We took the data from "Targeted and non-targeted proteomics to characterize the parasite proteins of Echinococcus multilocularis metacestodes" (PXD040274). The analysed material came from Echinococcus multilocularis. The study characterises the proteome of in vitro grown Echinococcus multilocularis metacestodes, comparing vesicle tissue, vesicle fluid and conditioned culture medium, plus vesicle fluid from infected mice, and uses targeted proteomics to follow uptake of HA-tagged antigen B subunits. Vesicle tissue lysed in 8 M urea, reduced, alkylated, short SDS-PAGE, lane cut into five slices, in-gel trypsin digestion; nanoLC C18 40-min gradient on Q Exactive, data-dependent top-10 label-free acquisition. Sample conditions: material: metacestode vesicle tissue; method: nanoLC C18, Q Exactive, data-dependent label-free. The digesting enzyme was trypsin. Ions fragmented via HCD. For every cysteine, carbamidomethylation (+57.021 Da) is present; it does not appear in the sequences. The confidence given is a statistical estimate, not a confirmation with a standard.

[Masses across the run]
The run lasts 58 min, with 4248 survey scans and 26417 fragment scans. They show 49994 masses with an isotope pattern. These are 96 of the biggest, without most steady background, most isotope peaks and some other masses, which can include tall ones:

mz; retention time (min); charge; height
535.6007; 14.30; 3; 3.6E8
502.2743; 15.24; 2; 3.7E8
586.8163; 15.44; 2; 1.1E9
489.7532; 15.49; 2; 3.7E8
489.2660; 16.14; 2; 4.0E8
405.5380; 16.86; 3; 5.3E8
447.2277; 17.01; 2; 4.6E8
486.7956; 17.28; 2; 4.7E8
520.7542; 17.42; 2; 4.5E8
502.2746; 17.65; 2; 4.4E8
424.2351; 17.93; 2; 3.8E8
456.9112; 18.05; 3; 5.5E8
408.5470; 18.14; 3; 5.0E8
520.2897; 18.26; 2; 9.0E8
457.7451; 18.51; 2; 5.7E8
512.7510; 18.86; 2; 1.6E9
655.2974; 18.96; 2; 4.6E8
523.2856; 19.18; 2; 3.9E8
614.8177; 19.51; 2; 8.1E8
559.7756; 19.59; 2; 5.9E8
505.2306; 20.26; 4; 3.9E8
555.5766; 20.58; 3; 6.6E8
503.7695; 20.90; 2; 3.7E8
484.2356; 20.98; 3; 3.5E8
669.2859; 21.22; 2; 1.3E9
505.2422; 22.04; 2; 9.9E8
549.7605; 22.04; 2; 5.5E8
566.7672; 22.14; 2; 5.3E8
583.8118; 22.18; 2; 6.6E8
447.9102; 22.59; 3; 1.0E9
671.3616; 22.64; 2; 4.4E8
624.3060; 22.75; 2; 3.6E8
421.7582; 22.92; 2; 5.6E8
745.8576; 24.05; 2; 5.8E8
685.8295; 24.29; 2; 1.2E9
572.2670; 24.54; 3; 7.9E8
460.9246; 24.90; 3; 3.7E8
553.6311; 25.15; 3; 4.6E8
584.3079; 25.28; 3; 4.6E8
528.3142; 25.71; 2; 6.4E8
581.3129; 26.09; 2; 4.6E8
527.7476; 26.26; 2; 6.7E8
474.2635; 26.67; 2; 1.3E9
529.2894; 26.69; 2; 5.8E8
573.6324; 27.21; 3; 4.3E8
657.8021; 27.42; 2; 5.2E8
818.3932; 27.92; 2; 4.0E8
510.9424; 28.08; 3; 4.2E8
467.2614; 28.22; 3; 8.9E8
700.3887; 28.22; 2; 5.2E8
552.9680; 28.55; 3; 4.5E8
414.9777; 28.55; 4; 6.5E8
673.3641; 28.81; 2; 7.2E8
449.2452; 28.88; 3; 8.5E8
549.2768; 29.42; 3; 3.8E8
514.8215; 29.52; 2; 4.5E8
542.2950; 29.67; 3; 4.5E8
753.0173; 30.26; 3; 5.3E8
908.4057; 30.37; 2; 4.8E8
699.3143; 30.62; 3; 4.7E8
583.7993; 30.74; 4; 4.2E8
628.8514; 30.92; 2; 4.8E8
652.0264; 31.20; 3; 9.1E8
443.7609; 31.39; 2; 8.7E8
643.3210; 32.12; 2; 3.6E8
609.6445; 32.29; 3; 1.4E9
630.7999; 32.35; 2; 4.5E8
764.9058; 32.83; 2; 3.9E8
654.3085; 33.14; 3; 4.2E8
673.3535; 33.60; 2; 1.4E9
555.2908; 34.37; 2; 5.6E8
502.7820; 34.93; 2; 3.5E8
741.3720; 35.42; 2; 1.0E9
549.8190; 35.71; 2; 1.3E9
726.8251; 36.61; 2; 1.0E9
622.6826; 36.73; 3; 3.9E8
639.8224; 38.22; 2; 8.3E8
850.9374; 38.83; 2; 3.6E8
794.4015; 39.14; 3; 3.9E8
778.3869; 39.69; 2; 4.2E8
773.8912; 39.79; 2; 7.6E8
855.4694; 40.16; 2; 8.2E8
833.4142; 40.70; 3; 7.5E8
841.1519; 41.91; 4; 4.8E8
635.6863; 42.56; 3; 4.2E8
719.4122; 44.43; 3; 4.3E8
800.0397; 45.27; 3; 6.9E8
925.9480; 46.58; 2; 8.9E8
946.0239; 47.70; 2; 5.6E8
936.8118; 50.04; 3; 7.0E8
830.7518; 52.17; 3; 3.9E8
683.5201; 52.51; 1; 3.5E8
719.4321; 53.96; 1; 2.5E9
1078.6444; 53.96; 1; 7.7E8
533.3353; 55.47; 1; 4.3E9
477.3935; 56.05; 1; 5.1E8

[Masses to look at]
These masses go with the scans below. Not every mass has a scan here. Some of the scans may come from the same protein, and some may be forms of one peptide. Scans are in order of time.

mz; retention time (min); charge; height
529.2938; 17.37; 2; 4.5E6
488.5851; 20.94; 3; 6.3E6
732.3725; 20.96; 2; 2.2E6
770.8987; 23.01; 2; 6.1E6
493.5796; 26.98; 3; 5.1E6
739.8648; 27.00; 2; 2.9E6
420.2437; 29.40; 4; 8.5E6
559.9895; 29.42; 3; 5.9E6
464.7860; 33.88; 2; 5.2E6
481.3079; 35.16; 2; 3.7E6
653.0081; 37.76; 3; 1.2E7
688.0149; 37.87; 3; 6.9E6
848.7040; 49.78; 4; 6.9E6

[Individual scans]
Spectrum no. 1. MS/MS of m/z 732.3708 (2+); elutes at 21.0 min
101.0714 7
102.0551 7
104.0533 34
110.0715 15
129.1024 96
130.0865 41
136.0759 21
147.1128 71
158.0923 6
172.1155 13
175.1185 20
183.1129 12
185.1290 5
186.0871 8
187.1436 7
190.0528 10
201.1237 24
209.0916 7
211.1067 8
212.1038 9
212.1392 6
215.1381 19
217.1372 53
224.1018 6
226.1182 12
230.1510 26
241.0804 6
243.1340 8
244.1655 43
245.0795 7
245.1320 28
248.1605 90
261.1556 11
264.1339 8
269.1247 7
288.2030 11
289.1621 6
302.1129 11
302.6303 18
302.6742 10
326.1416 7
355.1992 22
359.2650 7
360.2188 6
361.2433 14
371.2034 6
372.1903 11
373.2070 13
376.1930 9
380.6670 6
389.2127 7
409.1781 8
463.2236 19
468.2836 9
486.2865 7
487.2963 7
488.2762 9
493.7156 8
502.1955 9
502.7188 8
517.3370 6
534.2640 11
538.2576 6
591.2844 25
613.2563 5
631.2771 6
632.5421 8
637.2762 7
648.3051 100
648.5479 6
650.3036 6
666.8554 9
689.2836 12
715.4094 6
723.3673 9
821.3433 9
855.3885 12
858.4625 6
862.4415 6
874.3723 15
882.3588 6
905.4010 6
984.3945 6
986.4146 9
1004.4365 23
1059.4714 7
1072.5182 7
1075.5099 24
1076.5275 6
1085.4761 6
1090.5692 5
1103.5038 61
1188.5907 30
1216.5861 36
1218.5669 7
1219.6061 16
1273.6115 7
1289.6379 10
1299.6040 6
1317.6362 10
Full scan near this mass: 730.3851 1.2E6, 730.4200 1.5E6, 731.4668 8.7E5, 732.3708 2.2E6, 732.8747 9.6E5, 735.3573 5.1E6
First choice: MLEEDRETVITK (0.99)
Identified fragments:
147.1128 y1+
248.1605 y2+
361.2433 y3+
1090.5692 y9+
1219.6061 y10+
666.8554 y11++
245.1320 b2+
1004.4365 b8+
502.7188 b8++
1103.5038 b9+
1216.5861 b10+
1317.6362 b11+
129.1024 y1-H2O+
130.0865 y1-NH3+
230.1510 y2-H2O+
493.7156 b8-H2O++
217.1372 a2+
1075.5099 a9+
1188.5907 a10+
1289.6379 a11+
723.3673 parent-H2O++
102.0551 imm E
104.0533 imm M

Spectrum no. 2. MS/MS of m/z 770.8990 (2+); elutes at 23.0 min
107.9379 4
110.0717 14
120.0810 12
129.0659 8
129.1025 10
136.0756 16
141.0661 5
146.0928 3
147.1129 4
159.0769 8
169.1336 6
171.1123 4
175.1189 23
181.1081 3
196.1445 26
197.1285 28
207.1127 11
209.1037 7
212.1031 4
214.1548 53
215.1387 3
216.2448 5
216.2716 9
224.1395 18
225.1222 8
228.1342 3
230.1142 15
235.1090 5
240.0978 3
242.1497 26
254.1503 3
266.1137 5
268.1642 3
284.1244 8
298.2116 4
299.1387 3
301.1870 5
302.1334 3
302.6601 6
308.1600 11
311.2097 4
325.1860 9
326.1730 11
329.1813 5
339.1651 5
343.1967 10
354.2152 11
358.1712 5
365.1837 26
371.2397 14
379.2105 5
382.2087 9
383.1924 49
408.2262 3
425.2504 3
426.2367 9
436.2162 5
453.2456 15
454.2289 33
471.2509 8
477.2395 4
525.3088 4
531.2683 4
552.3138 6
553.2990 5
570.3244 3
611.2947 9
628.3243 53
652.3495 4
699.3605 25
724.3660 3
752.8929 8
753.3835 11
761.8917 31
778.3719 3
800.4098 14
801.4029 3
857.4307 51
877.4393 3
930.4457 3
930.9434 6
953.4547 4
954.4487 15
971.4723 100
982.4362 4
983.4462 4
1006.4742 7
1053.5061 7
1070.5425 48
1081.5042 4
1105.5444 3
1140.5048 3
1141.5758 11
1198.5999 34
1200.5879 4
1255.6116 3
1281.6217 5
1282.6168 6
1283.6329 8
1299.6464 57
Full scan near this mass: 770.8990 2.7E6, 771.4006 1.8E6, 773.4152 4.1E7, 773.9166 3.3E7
First choice: QLTGAVNGTAPCPVR (0.99)
Identified fragments:
175.1189 y1+
371.2397 y3+
531.2683 y4+
628.3243 y5+
699.3605 y6+
800.4098 y7+
857.4307 y8+
971.4723 y9+
1070.5425 y10+
1141.5758 y11+
1198.5999 y12+
1299.6464 y13+
242.1497 b2+
343.1967 b3+
471.2509 b5+
570.3244 b6+
354.2152 y3-NH3+
611.2947 y5-NH3+
953.4547 y9-H2O+
954.4487 y9-NH3+
477.2395 y9-H2O++
1053.5061 y10-NH3+
1282.6168 y13-NH3+
224.1395 b2-H2O+
225.1222 b2-NH3+
325.1860 b3-H2O+
326.1730 b3-NH3+
382.2087 b4-H2O+
383.1924 b4-NH3+
453.2456 b5-H2O+
454.2289 b5-NH3+
552.3138 b6-H2O+
553.2990 b6-NH3+
724.3660 b8-NH3+
214.1548 a2+
761.8917 parent-H2O++
129.0659 int. GA
141.0661 int. TG-H2O
159.0769 int. TG
169.1336 int. PV-CO
171.1123 int. AV
197.1285 int. PV
212.1031 int. TGA-H2O
215.1387 int. LT
228.1342 int. GAV
230.1142 int. TGA
329.1813 int. TGAV

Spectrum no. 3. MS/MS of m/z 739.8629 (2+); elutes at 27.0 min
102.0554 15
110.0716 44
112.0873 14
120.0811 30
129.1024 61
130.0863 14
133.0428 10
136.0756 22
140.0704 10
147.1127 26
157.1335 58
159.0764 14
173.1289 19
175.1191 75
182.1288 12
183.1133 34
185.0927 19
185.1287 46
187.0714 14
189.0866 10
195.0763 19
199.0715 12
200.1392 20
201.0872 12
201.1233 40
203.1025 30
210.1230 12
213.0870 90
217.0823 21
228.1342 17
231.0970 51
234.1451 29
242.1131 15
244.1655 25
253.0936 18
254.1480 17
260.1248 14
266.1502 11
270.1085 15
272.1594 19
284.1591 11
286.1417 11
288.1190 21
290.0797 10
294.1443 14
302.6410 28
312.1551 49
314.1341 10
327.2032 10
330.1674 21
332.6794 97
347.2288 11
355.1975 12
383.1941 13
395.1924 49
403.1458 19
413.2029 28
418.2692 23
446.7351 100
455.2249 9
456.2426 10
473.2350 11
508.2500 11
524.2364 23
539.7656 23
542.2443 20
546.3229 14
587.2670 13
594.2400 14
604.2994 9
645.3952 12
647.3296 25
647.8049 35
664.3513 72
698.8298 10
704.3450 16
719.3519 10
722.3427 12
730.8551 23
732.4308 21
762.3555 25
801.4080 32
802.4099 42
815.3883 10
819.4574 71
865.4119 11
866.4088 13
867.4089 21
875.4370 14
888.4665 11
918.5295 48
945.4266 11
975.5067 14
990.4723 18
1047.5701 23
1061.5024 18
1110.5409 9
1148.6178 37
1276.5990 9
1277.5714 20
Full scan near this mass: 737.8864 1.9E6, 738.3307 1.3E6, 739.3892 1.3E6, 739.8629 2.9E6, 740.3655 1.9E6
First choice: ALSEADIDGFRER (0.99)
Identified fragments:
175.1191 y1+
664.3513 y5+
446.7351 y7++
539.7656 y9++
647.8049 y11++
704.3450 y12++
185.1287 b2+
272.1594 b3+
587.2670 b6+
647.3296 y5-NH3+
762.3555 y6-NH3+
875.4370 y7-NH3+
990.4723 y8-NH3+
1061.5024 y9-NH3+
1276.5990 y11-H2O+
1277.5714 y11-NH3+
254.1480 b3-H2O+
383.1941 b4-H2O+
157.1335 a2+
244.1655 a3+
730.8551 parent-H2O++
270.1085 int. SEA-H2O
286.1417 int. IDG
288.1190 int. SEA
403.1458 int. SEAD
102.0554 imm E
112.0873 imm R-NH3
120.0811 imm F
Probable co-eluting peptide: ETVTEVSSVQALSK/2 at m/z 739.39, with y1+ 147.1127, b2+ 231.0970, y2+ 234.1451, b3+ 330.1674, y3+ 347.2288, y4+ 418.2692, y5+ 546.3229, y6+ 645.3952, y8+ 819.4574, y9+ 918.5295, y10+ 1047.5701, y11+ 1148.6178

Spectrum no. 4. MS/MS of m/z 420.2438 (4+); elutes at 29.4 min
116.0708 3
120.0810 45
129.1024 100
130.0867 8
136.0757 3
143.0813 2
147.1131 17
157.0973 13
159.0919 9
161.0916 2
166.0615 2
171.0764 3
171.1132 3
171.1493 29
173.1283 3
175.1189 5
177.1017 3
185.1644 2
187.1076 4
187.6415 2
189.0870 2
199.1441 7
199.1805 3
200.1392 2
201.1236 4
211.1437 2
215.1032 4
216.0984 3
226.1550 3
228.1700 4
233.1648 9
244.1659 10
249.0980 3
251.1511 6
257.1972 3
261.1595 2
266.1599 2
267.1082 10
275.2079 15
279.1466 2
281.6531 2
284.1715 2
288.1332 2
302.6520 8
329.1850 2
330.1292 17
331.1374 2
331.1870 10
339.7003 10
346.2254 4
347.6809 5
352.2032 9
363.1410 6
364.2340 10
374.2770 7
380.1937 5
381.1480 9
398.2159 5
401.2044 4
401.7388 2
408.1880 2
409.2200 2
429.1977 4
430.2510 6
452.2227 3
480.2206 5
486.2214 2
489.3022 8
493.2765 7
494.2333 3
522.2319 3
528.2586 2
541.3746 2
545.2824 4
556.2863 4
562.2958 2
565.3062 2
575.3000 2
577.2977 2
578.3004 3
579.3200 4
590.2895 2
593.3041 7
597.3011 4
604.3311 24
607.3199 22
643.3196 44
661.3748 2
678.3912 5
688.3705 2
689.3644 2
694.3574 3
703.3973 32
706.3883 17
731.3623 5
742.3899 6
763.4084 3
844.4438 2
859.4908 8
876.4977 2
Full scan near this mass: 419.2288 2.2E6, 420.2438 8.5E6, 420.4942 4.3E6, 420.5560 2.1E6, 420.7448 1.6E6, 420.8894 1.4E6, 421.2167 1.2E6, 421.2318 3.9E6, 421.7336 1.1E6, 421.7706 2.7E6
First choice: LIHENVLGVVDDVKK (0.99)
Identified fragments:
147.1131 y1+
275.2079 y2+
374.2770 y3+
187.6415 y3++
489.3022 y4+
604.3311 y5+
703.3973 y6+
352.2032 y6++
401.7388 y7++
859.4908 y8+
430.2510 y8++
364.2340 b3+
493.2765 b4+
607.3199 b5+
706.3883 b6+
876.4977 b8+
129.1024 y1-H2O+
130.0867 y1-NH3+
257.1972 y2-H2O+
346.2254 b3-H2O+
590.2895 b5-NH3+
688.3705 b6-H2O+
689.3644 b6-NH3+
199.1805 a2+
678.3912 a6+
330.1292 int. VDD
380.1937 int. IHE
429.1977 int. VVDD
480.2206 int. HENV
494.2333 int. IHEN
Probable co-eluting peptide: VVSFSFR/2 at m/z 421.23, with y1+ 175.1189, b2+ 199.1441, y3+ 409.2200, y4+ 556.2863, y5+ 643.3196, y6+ 742.3899

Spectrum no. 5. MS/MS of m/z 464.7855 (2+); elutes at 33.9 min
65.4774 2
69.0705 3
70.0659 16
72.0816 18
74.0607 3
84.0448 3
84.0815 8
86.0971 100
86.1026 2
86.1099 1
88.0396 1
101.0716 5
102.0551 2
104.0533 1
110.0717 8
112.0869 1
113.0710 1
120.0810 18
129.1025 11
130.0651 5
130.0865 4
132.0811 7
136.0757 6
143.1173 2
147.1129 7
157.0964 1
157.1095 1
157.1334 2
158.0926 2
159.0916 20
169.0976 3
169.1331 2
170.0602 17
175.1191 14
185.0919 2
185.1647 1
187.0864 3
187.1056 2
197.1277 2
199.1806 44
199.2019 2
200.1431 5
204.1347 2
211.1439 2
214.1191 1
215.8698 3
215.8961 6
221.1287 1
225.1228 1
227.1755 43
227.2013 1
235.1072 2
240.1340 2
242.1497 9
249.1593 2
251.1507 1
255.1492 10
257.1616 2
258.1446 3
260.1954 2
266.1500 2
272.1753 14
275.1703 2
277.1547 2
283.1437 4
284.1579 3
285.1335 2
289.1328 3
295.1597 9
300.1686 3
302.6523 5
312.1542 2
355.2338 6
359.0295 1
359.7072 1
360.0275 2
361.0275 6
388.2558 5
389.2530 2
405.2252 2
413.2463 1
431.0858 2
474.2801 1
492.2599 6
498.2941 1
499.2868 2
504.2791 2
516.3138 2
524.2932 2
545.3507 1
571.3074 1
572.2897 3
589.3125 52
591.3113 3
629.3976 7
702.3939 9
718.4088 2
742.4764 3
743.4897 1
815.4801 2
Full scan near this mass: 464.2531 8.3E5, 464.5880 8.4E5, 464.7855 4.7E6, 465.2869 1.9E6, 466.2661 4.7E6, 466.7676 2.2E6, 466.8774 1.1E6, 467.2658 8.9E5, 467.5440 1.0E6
First choice: LLIPSVMR (0.99)
Identified fragments:
175.1191 y1+
405.2252 y3+
492.2599 y4+
589.3125 y5+
295.1597 y5++
702.3939 y6+
815.4801 y7+
227.1755 b2+
157.1095 y1-H2O+
158.0926 y1-NH3+
289.1328 y2-NH3+
571.3074 y5-H2O+
572.2897 y5-NH3+
199.1806 a2+
157.0964 int. PS-CO
169.0976 int. SV-H2O
185.0919 int. PS
187.1056 int. SV
211.1439 int. IP
266.1500 int. PSV-H2O
284.1579 int. PSV
70.0659 imm P
72.0816 imm V
86.0971 imm L/I
104.0533 imm M
112.0869 imm R-NH3

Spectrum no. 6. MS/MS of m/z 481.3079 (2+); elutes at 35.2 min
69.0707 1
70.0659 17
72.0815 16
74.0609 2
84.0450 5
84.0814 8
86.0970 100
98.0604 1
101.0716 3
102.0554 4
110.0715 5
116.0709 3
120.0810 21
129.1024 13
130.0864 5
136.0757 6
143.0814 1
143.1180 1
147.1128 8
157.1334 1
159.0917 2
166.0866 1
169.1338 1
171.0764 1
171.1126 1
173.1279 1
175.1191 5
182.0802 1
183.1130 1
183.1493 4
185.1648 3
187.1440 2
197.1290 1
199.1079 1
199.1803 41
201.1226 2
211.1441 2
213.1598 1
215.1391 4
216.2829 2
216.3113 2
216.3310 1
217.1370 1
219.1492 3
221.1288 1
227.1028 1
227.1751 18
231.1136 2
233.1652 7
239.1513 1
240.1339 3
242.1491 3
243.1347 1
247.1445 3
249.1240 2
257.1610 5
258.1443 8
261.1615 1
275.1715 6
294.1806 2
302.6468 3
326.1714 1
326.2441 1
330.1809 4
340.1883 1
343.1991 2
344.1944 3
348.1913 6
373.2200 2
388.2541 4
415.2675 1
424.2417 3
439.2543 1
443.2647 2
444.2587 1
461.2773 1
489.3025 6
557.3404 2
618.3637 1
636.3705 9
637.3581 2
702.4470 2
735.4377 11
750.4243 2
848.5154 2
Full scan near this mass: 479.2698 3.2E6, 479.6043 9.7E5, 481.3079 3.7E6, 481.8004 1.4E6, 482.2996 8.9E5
First choice: LLVFTLQK (0.99)
Identified fragments:
147.1128 y1+
275.1715 y2+
388.2541 y3+
489.3025 y4+
636.3705 y5+
735.4377 y6+
848.5154 y7+
227.1751 b2+
326.2441 b3+
129.1024 y1-H2O+
130.0864 y1-NH3+
257.1610 y2-H2O+
258.1443 y2-NH3+
618.3637 y5-H2O+
199.1803 a2+
185.1648 int. LV-CO
187.1440 int. TL-CO
197.1290 int. TL-H2O
213.1598 int. LV
215.1391 int. TL
219.1492 int. VF-CO
221.1288 int. FT-CO
231.1136 int. FT-H2O
242.1491 int. LQ
247.1445 int. VF
249.1240 int. FT
330.1809 int. VFT-H2O
343.1991 int. TLQ
348.1913 int. VFT
461.2773 int. LVFT
72.0815 imm V
74.0609 imm T
84.0450 imm Q-NH3
84.0814 imm K-NH3
86.0970 imm L/I
101.0716 imm Q
120.0810 imm F

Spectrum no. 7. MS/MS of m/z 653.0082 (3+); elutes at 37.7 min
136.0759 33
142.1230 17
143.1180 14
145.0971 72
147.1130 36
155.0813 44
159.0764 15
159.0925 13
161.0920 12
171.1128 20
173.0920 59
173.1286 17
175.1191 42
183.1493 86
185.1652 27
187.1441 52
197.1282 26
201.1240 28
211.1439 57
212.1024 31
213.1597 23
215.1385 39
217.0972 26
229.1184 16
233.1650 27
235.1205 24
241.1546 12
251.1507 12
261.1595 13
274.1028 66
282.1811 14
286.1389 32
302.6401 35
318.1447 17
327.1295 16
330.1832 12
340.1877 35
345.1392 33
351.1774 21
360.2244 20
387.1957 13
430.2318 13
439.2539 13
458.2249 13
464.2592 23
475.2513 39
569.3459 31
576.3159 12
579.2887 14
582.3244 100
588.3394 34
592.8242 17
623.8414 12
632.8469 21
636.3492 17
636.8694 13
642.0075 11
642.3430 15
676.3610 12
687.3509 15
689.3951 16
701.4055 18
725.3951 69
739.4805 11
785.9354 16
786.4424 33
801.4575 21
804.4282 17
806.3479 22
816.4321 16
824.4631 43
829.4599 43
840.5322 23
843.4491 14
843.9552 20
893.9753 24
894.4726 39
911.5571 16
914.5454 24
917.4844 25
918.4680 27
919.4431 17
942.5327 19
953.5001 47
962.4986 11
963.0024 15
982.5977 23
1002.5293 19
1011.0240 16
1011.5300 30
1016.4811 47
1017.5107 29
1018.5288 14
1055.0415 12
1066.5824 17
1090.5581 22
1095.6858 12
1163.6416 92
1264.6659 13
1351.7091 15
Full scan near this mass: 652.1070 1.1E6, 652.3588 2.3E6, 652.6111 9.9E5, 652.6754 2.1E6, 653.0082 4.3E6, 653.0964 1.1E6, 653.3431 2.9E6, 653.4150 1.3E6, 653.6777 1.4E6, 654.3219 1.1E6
First choice: ATGDLFSTPLEVHIDNVK as its M+1 isotope (0.99)
Identified fragments:
147.1130 y1+
360.2244 y3+
475.2513 y4+
588.3394 y5+
725.3951 y6+
824.4631 y7+
953.5001 y8+
1066.5824 y9+
1163.6416 y10+
582.3244 y10++
632.8469 y11++
1351.7091 y12+
676.3610 y12++
173.0920 b2+
345.1392 b4+
458.2249 b5+
623.8414 y11-H2O++
155.0813 b2-H2O+
212.1024 b3-H2O+
327.1295 b4-H2O+
145.0971 a2+
430.2318 a5+
274.1028 int. TGD
286.1389 int. GDL
340.1877 int. PLE
439.2539 int. PLEV
576.3159 int. PLEVH
689.3951 int. PLEVHI

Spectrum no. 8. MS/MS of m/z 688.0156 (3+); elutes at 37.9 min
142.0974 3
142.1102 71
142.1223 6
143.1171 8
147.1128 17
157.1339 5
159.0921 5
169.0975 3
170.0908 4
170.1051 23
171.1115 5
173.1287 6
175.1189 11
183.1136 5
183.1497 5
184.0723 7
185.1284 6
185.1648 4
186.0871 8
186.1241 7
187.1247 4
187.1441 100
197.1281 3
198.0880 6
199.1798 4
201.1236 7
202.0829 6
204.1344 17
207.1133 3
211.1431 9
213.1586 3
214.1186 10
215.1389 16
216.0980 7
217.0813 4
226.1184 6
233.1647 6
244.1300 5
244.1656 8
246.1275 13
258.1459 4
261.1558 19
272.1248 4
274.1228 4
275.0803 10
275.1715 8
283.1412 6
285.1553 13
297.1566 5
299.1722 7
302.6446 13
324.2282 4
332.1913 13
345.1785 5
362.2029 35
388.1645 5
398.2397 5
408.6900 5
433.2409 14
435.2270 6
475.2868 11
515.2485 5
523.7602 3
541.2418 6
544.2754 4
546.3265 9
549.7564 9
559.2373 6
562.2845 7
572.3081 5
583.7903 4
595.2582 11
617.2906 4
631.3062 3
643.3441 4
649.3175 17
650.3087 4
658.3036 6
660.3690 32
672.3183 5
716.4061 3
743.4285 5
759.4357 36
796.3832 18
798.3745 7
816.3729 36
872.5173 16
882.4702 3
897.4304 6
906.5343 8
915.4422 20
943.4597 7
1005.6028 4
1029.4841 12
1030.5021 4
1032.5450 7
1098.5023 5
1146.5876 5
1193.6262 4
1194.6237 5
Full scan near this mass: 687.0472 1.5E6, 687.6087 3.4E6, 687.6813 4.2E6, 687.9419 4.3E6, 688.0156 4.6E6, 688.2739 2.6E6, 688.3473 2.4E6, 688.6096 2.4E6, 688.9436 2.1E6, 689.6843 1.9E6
First choice: SGIKGEDEVNCLVNAITNK as its M+1 isotope (0.99)
Identified fragments:
147.1128 y1+
261.1558 y2+
362.2029 y3+
475.2868 y4+
546.3265 y5+
660.3690 y6+
759.4357 y7+
872.5173 y8+
1032.5450 y9+
1146.5876 y10+
258.1459 b3+
572.3081 b6+
816.3729 b8+
408.6900 b8++
915.4422 b9+
1029.4841 b10+
515.2485 b10++
595.2582 b11++
244.1300 y2-NH3+
345.1785 y3-NH3+
643.3441 y6-NH3+
897.4304 b9-H2O+
285.1553 int. VNA
299.1722 int. NAI
388.1645 int. NCL
398.2397 int. LVNA

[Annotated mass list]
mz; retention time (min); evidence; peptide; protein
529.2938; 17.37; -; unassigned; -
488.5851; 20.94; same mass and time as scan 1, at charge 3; MLEEDRETVITK; Initiation factor eif gamma (A0A068YAJ6)
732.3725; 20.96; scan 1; MLEEDRETVITK; Initiation factor eif gamma (A0A068YAJ6)
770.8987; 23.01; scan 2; QLTGAVNGTAPCPVR; Epimerase family protein sdr39u1 (A0A068Y435)
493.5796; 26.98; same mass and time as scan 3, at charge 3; ALSEADIDGFRER; Initiation factor eif gamma (A0A068YAJ6)
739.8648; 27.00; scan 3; ALSEADIDGFRER; Initiation factor eif gamma (A0A068YAJ6)
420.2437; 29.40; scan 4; LIHENVLGVVDDVKK; Initiation factor eif gamma (A0A068YAJ6)
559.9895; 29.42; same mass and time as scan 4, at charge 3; LIHENVLGVVDDVKK; Initiation factor eif gamma (A0A068YAJ6)
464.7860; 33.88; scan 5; LLIPSVMR; Epimerase family protein sdr39u1 (A0A068Y435)
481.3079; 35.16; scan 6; LLVFTLQK; Initiation factor eif gamma (A0A068YAJ6)
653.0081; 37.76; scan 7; ATGDLFSTPLEVHIDNVK as its M+1 isotope; Initiation factor eif gamma (A0A068YAJ6)
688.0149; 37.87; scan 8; SGIKGEDEVNCLVNAITNK as its M+1 isotope; Initiation factor eif gamma (A0A068YAJ6)
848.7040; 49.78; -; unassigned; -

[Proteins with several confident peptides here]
- Scans 1, 3, 4, 6, 7 and 8: 6 peptides of Initiation factor eif gamma (EmuJ_000683000, A0A068YAJ6). These scans cover residues 403-436, 453-465, 469-486, 504-515 and 1023-1030 of its 1082 residues.
- Scans 2 and 5: 2 peptides of Epimerase family protein sdr39u1 (EmuJ_000708500, A0A068Y435). These scans cover residues 133-140 and 279-293 of its 374 residues.